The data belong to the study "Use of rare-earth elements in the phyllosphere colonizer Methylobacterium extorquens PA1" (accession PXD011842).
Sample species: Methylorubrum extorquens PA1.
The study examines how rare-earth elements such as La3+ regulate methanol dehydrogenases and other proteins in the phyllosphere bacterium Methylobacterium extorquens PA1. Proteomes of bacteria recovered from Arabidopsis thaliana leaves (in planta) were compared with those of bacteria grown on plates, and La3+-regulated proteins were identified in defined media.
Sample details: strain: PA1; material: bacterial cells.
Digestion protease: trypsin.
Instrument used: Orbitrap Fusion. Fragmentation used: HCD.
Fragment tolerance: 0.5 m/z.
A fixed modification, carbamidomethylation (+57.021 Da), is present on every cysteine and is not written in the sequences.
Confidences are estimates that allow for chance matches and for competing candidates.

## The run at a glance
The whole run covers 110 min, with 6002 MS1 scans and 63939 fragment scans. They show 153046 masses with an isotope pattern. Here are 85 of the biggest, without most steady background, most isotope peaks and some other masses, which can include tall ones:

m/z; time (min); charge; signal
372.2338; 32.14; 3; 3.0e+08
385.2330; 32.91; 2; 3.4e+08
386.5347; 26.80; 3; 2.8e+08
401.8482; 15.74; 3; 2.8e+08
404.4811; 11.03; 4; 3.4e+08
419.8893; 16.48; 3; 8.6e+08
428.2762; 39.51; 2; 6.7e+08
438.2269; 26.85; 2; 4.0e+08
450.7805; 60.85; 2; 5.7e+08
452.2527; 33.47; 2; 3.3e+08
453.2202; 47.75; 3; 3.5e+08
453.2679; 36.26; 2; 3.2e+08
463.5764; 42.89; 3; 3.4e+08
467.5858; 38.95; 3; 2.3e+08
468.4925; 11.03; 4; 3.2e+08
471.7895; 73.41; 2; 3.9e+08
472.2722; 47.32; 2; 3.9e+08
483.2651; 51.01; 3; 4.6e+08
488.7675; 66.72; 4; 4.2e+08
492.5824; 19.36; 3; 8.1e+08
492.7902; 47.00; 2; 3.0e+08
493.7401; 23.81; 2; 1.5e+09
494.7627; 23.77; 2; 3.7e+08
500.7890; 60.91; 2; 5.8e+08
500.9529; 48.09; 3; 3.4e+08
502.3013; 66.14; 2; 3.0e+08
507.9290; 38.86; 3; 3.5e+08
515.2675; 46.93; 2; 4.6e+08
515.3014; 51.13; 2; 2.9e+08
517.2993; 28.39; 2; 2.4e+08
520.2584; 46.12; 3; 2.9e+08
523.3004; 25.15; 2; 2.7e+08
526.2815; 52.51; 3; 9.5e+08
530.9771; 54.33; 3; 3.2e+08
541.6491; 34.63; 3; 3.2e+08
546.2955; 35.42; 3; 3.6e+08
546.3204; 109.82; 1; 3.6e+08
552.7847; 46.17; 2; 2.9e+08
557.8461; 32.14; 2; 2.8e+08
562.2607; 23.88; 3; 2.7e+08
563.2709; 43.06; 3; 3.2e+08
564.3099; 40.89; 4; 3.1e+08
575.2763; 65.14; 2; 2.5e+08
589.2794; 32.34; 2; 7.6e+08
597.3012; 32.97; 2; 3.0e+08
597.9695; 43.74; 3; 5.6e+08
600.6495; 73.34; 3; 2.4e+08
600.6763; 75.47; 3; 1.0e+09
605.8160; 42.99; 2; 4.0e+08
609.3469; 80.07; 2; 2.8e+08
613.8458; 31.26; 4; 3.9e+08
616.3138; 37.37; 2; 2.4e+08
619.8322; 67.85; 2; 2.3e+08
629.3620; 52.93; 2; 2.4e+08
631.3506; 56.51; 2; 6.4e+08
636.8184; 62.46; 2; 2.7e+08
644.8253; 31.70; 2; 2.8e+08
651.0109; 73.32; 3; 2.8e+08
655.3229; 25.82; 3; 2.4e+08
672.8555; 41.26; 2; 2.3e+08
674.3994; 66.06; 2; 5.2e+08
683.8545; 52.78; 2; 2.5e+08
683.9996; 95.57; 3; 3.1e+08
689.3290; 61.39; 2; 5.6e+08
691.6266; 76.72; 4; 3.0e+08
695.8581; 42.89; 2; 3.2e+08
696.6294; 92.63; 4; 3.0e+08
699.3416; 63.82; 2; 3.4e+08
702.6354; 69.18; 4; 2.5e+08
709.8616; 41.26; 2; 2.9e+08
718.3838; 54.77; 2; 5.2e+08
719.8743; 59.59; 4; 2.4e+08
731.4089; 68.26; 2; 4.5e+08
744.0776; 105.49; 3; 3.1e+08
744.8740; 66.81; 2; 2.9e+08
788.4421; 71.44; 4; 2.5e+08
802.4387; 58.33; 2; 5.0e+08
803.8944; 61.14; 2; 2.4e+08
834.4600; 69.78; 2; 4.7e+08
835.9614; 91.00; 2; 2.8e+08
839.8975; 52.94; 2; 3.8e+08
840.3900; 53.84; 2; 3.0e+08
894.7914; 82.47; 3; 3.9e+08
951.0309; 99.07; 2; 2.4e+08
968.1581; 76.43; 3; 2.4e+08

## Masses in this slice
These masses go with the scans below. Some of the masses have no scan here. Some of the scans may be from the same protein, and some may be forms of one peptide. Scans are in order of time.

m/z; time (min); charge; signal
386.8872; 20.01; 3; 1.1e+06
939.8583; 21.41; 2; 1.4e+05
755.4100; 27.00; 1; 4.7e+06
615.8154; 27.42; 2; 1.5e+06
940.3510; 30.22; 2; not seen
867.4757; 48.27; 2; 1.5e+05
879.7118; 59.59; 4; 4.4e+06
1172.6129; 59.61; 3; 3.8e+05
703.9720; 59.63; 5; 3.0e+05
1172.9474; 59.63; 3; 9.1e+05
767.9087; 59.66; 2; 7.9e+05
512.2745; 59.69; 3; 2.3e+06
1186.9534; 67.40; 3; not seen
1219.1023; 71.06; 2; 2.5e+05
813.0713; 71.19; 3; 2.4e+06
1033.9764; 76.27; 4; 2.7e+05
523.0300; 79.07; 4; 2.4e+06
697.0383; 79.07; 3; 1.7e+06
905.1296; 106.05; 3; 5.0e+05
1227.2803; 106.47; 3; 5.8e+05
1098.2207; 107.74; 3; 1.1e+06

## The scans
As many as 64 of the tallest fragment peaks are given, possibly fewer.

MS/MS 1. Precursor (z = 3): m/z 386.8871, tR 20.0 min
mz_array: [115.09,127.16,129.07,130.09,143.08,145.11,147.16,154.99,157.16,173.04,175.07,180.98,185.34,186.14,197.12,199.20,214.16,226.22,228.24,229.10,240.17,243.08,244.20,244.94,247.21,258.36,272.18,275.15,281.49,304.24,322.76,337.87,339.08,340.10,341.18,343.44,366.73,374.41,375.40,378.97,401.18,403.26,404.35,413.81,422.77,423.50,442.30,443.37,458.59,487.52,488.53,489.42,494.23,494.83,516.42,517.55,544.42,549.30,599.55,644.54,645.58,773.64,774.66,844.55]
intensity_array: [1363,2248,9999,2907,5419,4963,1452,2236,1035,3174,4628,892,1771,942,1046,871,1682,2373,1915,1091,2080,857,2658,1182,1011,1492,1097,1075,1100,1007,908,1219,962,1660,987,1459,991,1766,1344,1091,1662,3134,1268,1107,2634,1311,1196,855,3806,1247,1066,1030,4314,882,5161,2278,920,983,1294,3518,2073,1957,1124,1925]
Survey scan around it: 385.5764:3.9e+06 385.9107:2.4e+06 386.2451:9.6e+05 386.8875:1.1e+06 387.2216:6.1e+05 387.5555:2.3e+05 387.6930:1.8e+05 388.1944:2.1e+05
Interpretation: ATAAAEKIVER
Estimated confidence: confident
Labelled peaks: a2 = 145.11, y1-18 = 157.16, b2 = 173.04, y1 = 175.07, b3-18 = 226.22, b3 = 244.20, b6^2+ = 258.36, y2 = 304.24, y3 = 403.26, y7^2+ = 422.77, y8^2+ = 458.59, y9^2+ = 494.23, y4 = 516.42, y4 13C = 517.55, y10^2+ = 544.42, y5 = 644.54, y6 = 773.64, y6 13C = 774.66, y7 = 844.55

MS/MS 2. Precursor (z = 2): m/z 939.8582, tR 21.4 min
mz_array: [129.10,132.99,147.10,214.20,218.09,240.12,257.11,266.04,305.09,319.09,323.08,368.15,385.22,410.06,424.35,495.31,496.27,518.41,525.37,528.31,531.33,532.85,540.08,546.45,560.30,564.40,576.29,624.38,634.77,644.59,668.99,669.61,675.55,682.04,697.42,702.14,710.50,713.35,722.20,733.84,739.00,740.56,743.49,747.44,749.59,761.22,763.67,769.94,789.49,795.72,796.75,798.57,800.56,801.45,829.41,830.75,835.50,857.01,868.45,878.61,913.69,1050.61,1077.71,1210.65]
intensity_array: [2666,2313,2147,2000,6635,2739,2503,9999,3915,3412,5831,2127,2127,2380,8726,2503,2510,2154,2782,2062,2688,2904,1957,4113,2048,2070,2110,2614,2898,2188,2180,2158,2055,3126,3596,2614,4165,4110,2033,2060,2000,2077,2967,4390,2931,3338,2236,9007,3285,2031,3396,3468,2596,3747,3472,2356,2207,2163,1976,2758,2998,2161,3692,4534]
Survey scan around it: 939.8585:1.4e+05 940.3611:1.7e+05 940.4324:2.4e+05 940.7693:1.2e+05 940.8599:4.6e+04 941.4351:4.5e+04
Interpretation: NGTCLKCDTCGSTTGCS
Estimated confidence: probable
Labelled peaks: y2 = 266.04, y3 = 323.08, y4 = 424.35, a5 = 518.41, y5 = 525.37, b5-18 = 528.31, b5 = 546.45, y8 = 829.41, b9 = 1050.61, b10 = 1210.65

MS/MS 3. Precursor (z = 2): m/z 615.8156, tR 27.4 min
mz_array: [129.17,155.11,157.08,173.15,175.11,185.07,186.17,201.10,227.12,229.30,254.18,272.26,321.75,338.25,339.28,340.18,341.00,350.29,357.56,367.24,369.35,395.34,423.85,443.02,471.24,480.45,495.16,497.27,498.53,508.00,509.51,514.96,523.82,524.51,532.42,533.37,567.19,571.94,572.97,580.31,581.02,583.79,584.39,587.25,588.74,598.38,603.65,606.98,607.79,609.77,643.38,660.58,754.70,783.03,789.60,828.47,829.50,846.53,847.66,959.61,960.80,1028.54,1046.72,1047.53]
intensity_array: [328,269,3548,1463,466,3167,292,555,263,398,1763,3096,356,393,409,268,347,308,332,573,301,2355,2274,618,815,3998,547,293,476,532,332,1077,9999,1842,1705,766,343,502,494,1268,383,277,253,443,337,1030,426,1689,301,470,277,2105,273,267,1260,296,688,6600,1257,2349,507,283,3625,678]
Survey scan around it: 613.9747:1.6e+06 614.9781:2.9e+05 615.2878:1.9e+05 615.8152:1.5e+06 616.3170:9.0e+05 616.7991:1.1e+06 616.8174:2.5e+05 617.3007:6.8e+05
Interpretation: ALSLGEQHGYR
Estimated confidence: confident
Labelled peaks: a2 or y1-18 = 157.08, y1 = 175.11, b2 = 185.07, b3-18 = 254.18, b3 = 272.26, y2 = 338.25, y3 = 395.34, y7^2+ = 423.85, y8^2+ = 480.45, y9-18^2+ = 514.96, y9^2+ = 523.82, y4 = 532.42, y4 13C = 533.37, y10^2+ = 580.31, p-18^2+ = 606.98, y5-17 = 643.38, y5 = 660.58, y6 = 789.60, y7-18 = 828.47, y7-17 = 829.50, y7 = 846.53, y7 13C = 847.66, y8 = 959.61, y8 13C = 960.80, y9 = 1046.72, y9 13C = 1047.53

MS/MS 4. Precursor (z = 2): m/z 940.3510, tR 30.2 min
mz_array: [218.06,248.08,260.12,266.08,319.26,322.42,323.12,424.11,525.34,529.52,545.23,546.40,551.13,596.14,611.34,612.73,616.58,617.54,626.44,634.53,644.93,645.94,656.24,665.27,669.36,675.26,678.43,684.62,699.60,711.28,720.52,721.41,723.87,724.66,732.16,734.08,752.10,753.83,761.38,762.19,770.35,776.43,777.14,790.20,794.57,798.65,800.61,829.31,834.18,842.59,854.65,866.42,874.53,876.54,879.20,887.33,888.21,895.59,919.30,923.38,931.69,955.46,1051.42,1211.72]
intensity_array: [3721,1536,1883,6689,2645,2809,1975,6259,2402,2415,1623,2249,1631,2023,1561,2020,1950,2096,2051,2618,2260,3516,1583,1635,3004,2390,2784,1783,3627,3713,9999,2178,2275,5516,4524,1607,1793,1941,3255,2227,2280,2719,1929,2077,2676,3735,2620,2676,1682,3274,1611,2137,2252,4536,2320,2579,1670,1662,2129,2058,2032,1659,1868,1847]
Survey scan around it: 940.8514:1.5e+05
Against scan 2, the neutral mass is about 0.99 Da heavier. The peaks in common include that scan's y2, y3, y4, y5 and y8.
Interpretation: N(+0.98)GTCLKCDTCGSTTGCS
Estimated confidence: possible
Labelled peaks: y2-18 = 248.08, y2 = 266.08, y3 = 323.12, y4 = 424.11, y5 = 525.34, y7 = 669.36, b6 = 675.26, y13^2+ = 723.87, y8 = 829.31, p-18^2+ = 931.69, b9 = 1051.42

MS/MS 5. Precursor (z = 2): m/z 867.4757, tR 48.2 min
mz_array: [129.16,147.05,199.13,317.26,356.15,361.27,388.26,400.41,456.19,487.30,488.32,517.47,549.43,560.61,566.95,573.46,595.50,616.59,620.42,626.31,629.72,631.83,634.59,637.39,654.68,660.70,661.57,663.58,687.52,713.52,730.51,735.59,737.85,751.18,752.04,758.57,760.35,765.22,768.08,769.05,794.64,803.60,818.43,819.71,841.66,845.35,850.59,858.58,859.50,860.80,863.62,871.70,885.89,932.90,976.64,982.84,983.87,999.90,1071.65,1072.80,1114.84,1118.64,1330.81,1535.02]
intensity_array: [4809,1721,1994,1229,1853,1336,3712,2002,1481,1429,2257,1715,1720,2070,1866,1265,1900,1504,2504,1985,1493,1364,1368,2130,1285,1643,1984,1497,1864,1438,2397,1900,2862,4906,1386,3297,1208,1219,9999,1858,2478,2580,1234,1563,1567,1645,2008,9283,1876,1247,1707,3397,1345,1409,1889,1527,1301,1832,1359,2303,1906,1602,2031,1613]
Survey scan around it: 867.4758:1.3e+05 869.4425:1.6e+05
Interpretation: AKGFTDDKIAAVEAGLK
Estimated confidence: confident
Labelled peaks: y1-18 = 129.16, y1 = 147.05, y3 = 317.26, y4 = 388.26, b5-18 = 487.30, b5-17 = 488.32, y5 = 517.47, y6 = 616.59, b6 = 620.42, y7 = 687.52, b7 = 735.59, y8 = 758.57, y15^2+ = 768.08, p-18^2+ = 858.58, b8 = 863.62, y9 = 871.70, b9 = 976.64, y10 = 999.90, y11 = 1114.84, b11 = 1118.64, y13 = 1330.81, y15 = 1535.02

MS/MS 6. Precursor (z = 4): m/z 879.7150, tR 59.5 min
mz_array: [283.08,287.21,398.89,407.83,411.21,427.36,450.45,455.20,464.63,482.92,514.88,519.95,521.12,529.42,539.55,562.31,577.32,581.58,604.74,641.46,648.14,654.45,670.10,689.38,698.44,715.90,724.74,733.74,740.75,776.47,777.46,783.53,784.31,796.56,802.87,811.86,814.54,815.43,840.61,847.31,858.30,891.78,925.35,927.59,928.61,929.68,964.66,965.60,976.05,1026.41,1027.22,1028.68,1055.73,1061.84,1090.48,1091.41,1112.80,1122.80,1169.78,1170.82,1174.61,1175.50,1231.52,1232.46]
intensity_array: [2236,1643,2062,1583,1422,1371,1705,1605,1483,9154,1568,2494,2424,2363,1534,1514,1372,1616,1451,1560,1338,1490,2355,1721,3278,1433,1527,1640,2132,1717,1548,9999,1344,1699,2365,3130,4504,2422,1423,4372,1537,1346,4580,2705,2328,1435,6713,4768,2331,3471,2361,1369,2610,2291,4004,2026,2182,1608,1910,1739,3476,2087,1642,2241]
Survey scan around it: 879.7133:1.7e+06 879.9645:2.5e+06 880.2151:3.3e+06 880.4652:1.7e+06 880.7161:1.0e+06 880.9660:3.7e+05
Interpretation: GSADRLTLIQGGPAGATTGVAAAATGQSAPAGGTVHAVR
Estimated confidence: probable
Labelled peaks: y8^2+ or b8-18^2+ = 398.89, b8^2+ = 407.83, b9^2+ = 464.63, y10^2+ = 482.92, y5 = 581.58, y14^2+ = 654.45, b16^2+ = 733.74, y16^2+ = 740.75, y27^3+ = 783.53, y8 = 796.56, y18^2+ = 811.86, b8 = 814.54, b8 13C = 815.43, y19^2+ = 847.31, y21^2+ = 925.35, b9 = 927.59, y10 = 964.66, y10 13C = 965.60, y23^2+ = 1026.41, b10 = 1055.73, y24^2+ = 1061.84, y25^2+ = 1090.48, b11 = 1112.80, y12 = 1122.80, b12 = 1169.78, b12 13C = 1170.82, y29^2+ = 1231.52

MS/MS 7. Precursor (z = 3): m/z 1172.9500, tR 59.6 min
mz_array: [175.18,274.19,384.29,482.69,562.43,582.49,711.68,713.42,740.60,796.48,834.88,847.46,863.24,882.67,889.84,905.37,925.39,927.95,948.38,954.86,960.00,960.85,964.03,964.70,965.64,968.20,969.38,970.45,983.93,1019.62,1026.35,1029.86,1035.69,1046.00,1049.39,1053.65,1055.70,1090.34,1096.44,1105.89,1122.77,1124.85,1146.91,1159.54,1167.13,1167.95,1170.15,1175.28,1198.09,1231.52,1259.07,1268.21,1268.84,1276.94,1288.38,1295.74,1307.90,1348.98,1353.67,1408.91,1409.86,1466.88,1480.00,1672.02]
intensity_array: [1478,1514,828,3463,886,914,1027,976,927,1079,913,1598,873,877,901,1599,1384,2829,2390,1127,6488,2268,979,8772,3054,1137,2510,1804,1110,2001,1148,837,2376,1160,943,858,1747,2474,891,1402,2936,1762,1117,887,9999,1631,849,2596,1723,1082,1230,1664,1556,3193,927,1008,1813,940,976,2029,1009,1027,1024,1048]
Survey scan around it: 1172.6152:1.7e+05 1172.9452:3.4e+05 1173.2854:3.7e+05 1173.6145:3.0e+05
Interpretation: GSADRLTLIQ(+0.98)GGPAGATTGVAAAATGQSAPAGGTVHAVR
Estimated confidence: unlikely
Could also be: GSADRLTLIQGGPAGATTGVAAAATGQSAPAGGTVHAVR at M+1, unlikely
The extra dalton could be deamidation or an isotope peak.
Labelled peaks (top candidate): y1 = 175.18, y4 or y10^2+ = 482.69, b6-18 = 582.49, y16^2+ = 740.60, y21^2+ = 925.39, y10 = 964.70, y10 13C = 965.64, b23^2+ = 1019.62, y23^2+ = 1026.35, y11 = 1035.69, y25^2+ = 1090.34, b25^2+ = 1105.89, y12 = 1122.77, p-18^3+ = 1167.13, y29^2+ = 1231.52, b29^2+ = 1276.94, y30^2+ = 1295.74, y14 = 1307.90, y15 = 1408.91, y15 13C = 1409.86, b16 = 1466.88, y16 = 1480.00, b38^2+ = 1672.02

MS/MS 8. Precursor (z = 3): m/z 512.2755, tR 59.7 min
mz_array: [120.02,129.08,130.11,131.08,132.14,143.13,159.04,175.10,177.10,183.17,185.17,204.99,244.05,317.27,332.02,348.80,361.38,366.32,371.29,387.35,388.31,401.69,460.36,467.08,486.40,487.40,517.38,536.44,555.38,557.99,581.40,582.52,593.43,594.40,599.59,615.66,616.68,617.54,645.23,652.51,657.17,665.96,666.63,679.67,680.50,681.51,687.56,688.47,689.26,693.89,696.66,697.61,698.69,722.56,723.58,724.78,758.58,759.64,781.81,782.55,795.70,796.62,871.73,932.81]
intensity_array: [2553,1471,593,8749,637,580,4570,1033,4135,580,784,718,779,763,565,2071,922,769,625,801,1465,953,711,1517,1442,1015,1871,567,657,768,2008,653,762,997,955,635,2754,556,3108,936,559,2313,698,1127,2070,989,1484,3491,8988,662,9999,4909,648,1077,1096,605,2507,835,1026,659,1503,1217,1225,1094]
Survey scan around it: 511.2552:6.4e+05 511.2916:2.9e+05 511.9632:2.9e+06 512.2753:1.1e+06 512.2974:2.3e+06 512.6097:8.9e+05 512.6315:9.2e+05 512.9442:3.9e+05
Relative to scan 5, this peptide measures about 199.13 Da lighter. The peaks in common include that scan's y3, y4, y5, y6, y7, y8 and y9. Moved by the same mass: scan 5's b7 to 536.44 (b5 here).
Interpretation: GFTDDKIAAVEAGLK
Estimated confidence: confident
Labelled peaks: Imm-F = 120.02, y2^2+ = 131.08, a2 = 177.10, y3 = 317.27, y4 = 388.31, b9^2+ = 460.36, y5 = 517.38, b5 = 536.44, y11^2+ = 557.99, y12^2+ = 615.66, y6 = 616.68, y6 13C = 617.54, y13-18^2+ = 657.17, y13^2+ = 665.96, y7 = 687.56, y8 = 758.58, y8 13C = 759.64, y9 = 871.73

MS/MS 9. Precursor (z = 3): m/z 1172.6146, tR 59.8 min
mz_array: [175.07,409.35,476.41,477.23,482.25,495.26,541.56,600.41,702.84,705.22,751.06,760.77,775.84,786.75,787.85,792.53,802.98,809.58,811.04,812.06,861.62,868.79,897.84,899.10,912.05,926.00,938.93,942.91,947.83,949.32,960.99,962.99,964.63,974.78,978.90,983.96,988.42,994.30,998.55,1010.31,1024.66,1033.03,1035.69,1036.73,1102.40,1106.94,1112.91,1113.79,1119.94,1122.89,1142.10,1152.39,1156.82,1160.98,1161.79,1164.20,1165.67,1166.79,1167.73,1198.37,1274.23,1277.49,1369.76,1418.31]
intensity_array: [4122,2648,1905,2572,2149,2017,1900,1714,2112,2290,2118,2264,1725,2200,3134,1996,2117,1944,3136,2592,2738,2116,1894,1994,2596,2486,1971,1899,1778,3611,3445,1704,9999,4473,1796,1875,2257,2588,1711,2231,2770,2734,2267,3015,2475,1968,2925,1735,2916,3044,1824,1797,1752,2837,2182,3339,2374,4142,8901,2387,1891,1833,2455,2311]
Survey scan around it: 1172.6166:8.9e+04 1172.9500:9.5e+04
The same neutral mass as scan 6, in a different charge state and at about the same time. Recurring here: scan 6's b11, y10 and y12.
Interpretation: GSADRLTLIQGGPAGATTGVAAAATGQSAPAGGTVHAVR
Estimated confidence: probable
Labelled peaks: y1 = 175.07, y4 = 482.25, b6 = 600.41, y15^2+ = 705.22, y26^3+ = 751.06, y10 = 964.63, b22-18^2+ = 974.78, b22^2+ = 983.96, b23-18^2+ = 1010.31, y11 = 1035.69, b11 = 1112.91, b11 13C = 1113.79, y12 = 1122.89, p-18^3+ = 1166.79

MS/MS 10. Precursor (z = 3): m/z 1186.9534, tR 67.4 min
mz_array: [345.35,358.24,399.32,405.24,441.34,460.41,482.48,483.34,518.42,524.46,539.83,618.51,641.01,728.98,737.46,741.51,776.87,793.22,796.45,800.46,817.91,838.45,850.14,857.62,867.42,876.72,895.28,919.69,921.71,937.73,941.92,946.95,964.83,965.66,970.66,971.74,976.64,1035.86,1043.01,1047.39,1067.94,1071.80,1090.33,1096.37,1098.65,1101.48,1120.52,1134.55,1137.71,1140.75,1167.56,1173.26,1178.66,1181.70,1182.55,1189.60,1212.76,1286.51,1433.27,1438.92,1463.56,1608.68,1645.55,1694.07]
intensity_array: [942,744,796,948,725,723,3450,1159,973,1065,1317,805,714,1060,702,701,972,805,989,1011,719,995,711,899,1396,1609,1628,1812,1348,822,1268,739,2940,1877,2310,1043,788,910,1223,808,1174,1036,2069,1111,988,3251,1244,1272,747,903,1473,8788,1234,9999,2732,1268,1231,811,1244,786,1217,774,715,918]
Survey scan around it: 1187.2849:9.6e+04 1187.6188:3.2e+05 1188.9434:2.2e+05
Interpretation: (+43.01)-GSADRLTLIQGGPAGATTGVAAAATGQSAPAGGTVHAVR
Estimated confidence: unlikely
Labelled peaks: y3 = 345.35, y4 = 482.48, y4 13C = 483.34, y11^2+ = 518.42, y8 = 796.45, b8 = 857.62, y9 = 867.42, y10 = 964.83, y10 13C = 965.66, b9 = 970.66, b9 13C = 971.74, y11 = 1035.86, y25^2+ = 1090.33, b37^3+ = 1096.37, b10 = 1098.65, b11-18 = 1137.71, b12 = 1212.76, y30-18^2+ = 1286.51

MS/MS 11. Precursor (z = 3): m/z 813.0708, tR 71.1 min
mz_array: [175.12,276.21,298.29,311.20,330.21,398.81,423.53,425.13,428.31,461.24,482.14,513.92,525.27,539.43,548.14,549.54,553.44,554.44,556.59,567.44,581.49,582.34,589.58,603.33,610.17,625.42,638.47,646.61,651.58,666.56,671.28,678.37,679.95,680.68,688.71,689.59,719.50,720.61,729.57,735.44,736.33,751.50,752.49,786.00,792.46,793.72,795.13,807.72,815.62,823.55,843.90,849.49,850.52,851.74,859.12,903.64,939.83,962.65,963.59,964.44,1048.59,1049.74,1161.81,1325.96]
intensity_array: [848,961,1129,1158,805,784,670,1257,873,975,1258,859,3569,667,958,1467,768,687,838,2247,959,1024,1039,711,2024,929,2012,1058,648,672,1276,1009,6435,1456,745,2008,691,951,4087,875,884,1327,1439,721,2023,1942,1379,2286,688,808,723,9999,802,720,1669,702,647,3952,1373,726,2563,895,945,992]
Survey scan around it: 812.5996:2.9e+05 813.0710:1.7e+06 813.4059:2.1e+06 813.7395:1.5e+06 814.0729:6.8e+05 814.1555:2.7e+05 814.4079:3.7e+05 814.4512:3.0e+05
Interpretation: TDLAHVNPAEIGGTVLGGGEGDTTR
Estimated confidence: confident
Labelled peaks: y1 = 175.12, y2 = 276.21, b3 = 330.21, b11^2+ = 581.49, b12^2+ or y13^2+ = 610.17, b13^2+ = 638.47, y6 = 678.37, y21^3+ or b14-18^2+ = 679.95, b15-18^2+ = 729.57, y7 = 735.44, b7 = 751.50, b16-18^2+ = 786.00, y8 = 792.46, b16^2+ = 795.13, b17^2+ = 823.55, y18^2+ = 843.90, y9 = 849.49, y9 13C = 850.52, y10 = 962.65, y10 13C = 963.59, b10 = 1048.59, b10 13C = 1049.74, b11 = 1161.81

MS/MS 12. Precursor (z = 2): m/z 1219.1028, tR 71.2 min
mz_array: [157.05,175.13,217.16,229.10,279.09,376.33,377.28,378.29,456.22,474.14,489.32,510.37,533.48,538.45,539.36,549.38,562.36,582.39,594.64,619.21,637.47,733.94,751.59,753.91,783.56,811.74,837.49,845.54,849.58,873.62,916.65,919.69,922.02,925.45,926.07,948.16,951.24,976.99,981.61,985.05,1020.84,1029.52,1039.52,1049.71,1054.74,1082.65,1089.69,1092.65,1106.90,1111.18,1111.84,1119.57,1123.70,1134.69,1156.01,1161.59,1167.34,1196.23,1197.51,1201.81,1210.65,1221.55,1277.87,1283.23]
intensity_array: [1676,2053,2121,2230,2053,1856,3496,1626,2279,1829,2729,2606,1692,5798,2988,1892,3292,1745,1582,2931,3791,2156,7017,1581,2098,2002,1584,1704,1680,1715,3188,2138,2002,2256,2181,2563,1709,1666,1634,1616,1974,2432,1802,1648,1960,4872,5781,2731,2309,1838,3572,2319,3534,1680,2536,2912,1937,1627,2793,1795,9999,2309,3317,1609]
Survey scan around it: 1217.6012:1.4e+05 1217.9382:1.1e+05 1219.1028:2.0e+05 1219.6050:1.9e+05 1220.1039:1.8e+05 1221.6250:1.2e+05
The same neutral mass as scan 11, at another charge and at about the same time. Shared peaks include that scan's b7, b11, y1 and y9.
Interpretation: TDLAHVNPAEIGGTVLGGGEGDTTR
Estimated confidence: probable
Labelled peaks: y1 = 175.13, b2 = 217.16, y3 = 377.28, a5 = 510.37, b5 = 538.45, y5 = 549.38, b6 = 637.47, b7 = 751.59, y9 = 849.58, b9 = 919.69, y22^2+ = 1054.74, y23^2+ = 1111.18, b11 = 1161.59, b12-17 or y13-18 = 1201.81

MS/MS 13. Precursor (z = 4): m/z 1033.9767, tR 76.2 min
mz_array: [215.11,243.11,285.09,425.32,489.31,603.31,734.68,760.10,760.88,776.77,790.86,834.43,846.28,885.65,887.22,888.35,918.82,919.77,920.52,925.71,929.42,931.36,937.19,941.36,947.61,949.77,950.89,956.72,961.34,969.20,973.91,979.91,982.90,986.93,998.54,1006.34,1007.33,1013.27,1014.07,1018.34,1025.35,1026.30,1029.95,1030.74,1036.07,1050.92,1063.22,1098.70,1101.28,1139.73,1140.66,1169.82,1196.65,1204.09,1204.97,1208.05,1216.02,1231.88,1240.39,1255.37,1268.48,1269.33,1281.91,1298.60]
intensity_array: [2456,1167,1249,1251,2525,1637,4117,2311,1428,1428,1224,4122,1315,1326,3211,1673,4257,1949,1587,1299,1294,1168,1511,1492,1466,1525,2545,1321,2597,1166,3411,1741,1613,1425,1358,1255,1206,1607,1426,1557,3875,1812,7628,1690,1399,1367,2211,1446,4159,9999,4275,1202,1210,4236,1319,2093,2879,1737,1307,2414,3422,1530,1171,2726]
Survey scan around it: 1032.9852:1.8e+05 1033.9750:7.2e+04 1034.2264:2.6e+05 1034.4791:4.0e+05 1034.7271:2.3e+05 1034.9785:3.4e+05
Interpretation: EIEAANTHVCGAMTLEGAPFLKPEHYAVFDCANPCGR
Estimated confidence: probable
Labelled peaks: a2 or y2-17 = 215.11, b2 = 243.11, y4 = 489.31, y5 = 603.31, y7 = 834.43, y8-18 = 931.36, b26^3+ = 956.72, b20^2+ or y28-18^3+ = 1050.92, y19^2+ = 1139.73, y22^2+ = 1268.48

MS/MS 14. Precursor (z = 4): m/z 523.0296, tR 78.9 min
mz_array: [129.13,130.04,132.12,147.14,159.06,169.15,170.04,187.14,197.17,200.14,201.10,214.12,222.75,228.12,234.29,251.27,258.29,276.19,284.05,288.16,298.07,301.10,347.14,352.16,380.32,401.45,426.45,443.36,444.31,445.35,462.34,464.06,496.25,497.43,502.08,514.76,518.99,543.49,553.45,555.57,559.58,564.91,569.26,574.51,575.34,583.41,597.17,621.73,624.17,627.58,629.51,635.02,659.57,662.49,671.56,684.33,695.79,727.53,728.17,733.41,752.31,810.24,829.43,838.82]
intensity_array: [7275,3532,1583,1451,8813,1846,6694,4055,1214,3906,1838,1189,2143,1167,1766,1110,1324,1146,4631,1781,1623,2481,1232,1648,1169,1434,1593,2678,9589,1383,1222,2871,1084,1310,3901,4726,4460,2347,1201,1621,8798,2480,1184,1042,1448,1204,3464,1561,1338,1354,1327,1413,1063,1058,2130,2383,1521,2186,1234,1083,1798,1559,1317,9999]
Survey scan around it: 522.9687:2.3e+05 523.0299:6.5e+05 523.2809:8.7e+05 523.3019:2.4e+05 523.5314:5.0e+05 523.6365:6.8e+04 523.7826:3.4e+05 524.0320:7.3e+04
Interpretation: WNLGDDFLKDTLKVPAEK
Estimated confidence: confident
Labelled peaks: y1-18 = 129.13, y1 = 147.14, Imm-W = 159.06, y2 = 276.19, b2 = 301.10, y3 = 347.14, y8^2+ or a4 = 443.36, y4 = 444.31, y4 13C = 445.35, y13^3+ = 502.08, p-18^4+ = 518.99, y5 = 543.49, y15^3+ = 559.58, y10^2+ = 564.91, y16^3+ = 597.17, y11^2+ = 621.73, y6 = 671.56, b6-17 = 684.33, y14^2+ = 810.24, y15^2+ = 838.82

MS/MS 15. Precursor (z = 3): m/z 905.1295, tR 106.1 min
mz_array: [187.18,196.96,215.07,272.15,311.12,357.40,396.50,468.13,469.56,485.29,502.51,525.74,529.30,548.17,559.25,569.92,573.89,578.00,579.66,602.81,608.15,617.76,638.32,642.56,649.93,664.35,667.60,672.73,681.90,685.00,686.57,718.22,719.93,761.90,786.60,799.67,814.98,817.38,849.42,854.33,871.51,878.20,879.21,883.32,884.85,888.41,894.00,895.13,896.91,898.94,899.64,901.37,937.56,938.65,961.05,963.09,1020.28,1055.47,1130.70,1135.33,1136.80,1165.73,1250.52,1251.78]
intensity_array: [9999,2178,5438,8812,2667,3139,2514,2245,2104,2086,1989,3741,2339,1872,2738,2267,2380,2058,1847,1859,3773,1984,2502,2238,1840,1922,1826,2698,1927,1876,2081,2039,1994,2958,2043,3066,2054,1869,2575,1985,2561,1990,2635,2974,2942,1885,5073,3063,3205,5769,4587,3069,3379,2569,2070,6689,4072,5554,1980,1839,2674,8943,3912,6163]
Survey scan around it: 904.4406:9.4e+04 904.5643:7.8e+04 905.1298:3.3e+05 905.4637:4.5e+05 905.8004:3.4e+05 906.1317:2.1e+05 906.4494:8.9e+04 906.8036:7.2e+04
Interpretation: TLGLGYANIGGLLMTMGLPYDSDKGR
Estimated confidence: probable
Labelled peaks: a2 = 187.18, b2 = 215.07, b3 = 272.15, y9^2+ = 525.74, y23^3+ = 814.98, y15^2+ = 849.42, y8 or b19^2+ = 937.56, y20^2+ = 1055.47, b12 = 1130.70, y21^2+ = 1136.80, y24^2+ = 1250.52

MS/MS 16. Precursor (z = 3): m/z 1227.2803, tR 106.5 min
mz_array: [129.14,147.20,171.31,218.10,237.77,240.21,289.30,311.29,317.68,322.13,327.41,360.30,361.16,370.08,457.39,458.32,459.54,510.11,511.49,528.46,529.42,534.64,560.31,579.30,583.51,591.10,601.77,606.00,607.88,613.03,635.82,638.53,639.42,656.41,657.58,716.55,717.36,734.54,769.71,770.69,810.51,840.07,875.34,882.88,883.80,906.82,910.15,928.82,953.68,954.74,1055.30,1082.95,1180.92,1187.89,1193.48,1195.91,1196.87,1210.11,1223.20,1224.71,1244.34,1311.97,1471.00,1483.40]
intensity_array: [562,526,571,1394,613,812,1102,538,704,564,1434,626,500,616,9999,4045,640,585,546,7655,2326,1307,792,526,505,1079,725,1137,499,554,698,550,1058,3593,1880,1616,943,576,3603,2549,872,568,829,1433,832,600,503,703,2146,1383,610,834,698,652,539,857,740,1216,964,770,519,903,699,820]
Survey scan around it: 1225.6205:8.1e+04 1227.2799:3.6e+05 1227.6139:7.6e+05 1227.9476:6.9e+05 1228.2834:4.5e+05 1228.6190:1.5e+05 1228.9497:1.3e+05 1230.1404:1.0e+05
Interpretation: DGSKLSQPLNSALIADDEEDADEALEAIIQAPAAAK
Estimated confidence: probable
Labelled peaks: y1 = 147.20, y2 = 218.10, y3 = 289.30, y5 = 457.39, y5 13C = 458.32, y6-17 = 511.49, y6 = 528.46, y6 13C = 529.42, b12-18^2+ = 591.10, y7-18 = 638.53, y7-17 = 639.42, y7 = 656.41, y7 13C = 657.58, b7 = 716.55, b7 13C = 717.36, y8 = 769.71, y9 = 882.88, y9 13C = 883.80, y10 = 953.68, y10 13C = 954.74, y11 = 1082.95, y12 = 1195.91, y12 13C = 1196.87, b13 or y26-18^2+ = 1311.97

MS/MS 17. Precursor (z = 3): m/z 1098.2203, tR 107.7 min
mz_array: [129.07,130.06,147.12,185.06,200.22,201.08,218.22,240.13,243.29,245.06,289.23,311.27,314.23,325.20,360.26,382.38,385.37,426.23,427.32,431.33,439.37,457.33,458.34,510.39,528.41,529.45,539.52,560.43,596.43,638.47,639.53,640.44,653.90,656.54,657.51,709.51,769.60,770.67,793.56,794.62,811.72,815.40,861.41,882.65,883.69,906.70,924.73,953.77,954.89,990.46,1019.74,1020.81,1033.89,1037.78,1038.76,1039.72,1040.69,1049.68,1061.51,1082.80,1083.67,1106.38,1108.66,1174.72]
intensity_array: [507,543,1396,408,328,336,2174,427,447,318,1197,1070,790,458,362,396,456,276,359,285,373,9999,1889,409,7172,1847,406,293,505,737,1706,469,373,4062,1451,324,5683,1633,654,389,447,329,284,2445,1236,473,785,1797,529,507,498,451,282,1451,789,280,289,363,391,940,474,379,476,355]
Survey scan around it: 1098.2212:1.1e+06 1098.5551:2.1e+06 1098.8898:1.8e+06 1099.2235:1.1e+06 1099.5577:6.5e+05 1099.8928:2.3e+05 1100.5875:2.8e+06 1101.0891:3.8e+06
Compared with scan 16, this peptide measures about 387.18 Da lighter. Recurring here: that scan's y3, y5, y6, y7, y8, y9, y10 and y11.
Interpretation: LSQPLNSALIADDEEDADEALEAIIQAPAAAK
Estimated confidence: confident
Labelled peaks: y1 = 147.12, y2-18 = 200.22, y2 = 218.22, y3 = 289.23, b3-18 = 311.27, y4 = 360.26, y8^2+ = 385.37, b4 = 426.23, y5-18 = 439.37, y5 = 457.33, y5 13C = 458.34, y6 = 528.41, y6 13C = 529.45, b5 = 539.52, y7-18 = 638.47, y7-17 = 639.53, y7-17 13C = 640.44, y7 = 656.54, y7 13C = 657.51, y8 = 769.60, y8 13C = 770.67, b8-18 = 793.56, b8 = 811.72, y9 = 882.65, y9 13C = 883.69, b9-18 = 906.70, b9 = 924.73, y10 = 953.77, y10 13C = 954.89, b10-18 = 1019.74, b10 = 1037.78, b10 13C = 1038.76, b20^2+ = 1049.68, y11 = 1082.80, y11 13C = 1083.67, b21^2+ = 1106.38, b11 = 1108.66

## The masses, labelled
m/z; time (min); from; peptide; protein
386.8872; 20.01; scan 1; ATAAAEKIVER; Vitamin B12-dependent ribonucleotide reductase (B7KQ83)
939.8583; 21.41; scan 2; NGTCLKCDTCGSTTGCS; Vitamin B12-dependent ribonucleotide reductase (B7KQ83)
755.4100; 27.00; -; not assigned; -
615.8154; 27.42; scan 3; ALSLGEQHGYR; Vitamin B12-dependent ribonucleotide reductase (B7KQ83)
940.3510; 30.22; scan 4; N(+0.98)GTCLKCDTCGSTTGCS (uncertain); Vitamin B12-dependent ribonucleotide reductase (B7KQ83), if the peptide is right
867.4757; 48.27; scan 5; AKGFTDDKIAAVEAGLK; Vitamin B12-dependent ribonucleotide reductase (B7KQ83)
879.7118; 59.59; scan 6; GSADRLTLIQGGPAGATTGVAAAATGQSAPAGGTVHAVR; Vitamin B12-dependent ribonucleotide reductase (B7KQ83)
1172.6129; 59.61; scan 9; GSADRLTLIQGGPAGATTGVAAAATGQSAPAGGTVHAVR; Vitamin B12-dependent ribonucleotide reductase (B7KQ83)
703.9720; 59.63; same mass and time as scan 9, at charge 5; GSADRLTLIQGGPAGATTGVAAAATGQSAPAGGTVHAVR; Vitamin B12-dependent ribonucleotide reductase (B7KQ83)
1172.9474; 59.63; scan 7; GSADRLTLIQ(+0.98)GGPAGATTGVAAAATGQSAPAGGTVHAVR (only a guess); Vitamin B12-dependent ribonucleotide reductase (B7KQ83), if the peptide is right
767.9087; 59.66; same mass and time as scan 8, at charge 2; GFTDDKIAAVEAGLK; Vitamin B12-dependent ribonucleotide reductase (B7KQ83)
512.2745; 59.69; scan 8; GFTDDKIAAVEAGLK; Vitamin B12-dependent ribonucleotide reductase (B7KQ83)
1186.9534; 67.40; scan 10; (+43.01)-GSADRLTLIQGGPAGATTGVAAAATGQSAPAGGTVHAVR (only a guess); Vitamin B12-dependent ribonucleotide reductase (B7KQ83), if the peptide is right
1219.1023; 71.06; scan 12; TDLAHVNPAEIGGTVLGGGEGDTTR; Vitamin B12-dependent ribonucleotide reductase (B7KQ83)
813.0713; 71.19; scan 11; TDLAHVNPAEIGGTVLGGGEGDTTR; Vitamin B12-dependent ribonucleotide reductase (B7KQ83)
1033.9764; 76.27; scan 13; EIEAANTHVCGAMTLEGAPFLKPEHYAVFDCANPCGR; Vitamin B12-dependent ribonucleotide reductase (B7KQ83)
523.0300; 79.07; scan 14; WNLGDDFLKDTLKVPAEK; Vitamin B12-dependent ribonucleotide reductase (B7KQ83)
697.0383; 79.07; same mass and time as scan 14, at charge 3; WNLGDDFLKDTLKVPAEK; Vitamin B12-dependent ribonucleotide reductase (B7KQ83)
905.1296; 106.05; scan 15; TLGLGYANIGGLLMTMGLPYDSDKGR; Vitamin B12-dependent ribonucleotide reductase (B7KQ83)
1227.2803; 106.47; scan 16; DGSKLSQPLNSALIADDEEDADEALEAIIQAPAAAK; Vitamin B12-dependent ribonucleotide reductase (B7KQ83)
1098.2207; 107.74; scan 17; LSQPLNSALIADDEEDADEALEAIIQAPAAAK; Vitamin B12-dependent ribonucleotide reductase (B7KQ83)

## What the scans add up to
- Scans 1, 2, 3, 5, 6, 8, 9, 11, 12, 13, 14, 15, 16 and 17: 12 peptides of Vitamin B12-dependent ribonucleotide reductase (Mchl_1231, B7KQ83, Methylorubrum extorquens). These scans cover residues 544-569, 656-666, 755-771, 783-800, 818-854, 915-961, 1086-1110, 1130-1168 and 1227-1243 of its 1243 residues. Scans 4, 7 and 10 may belong here too.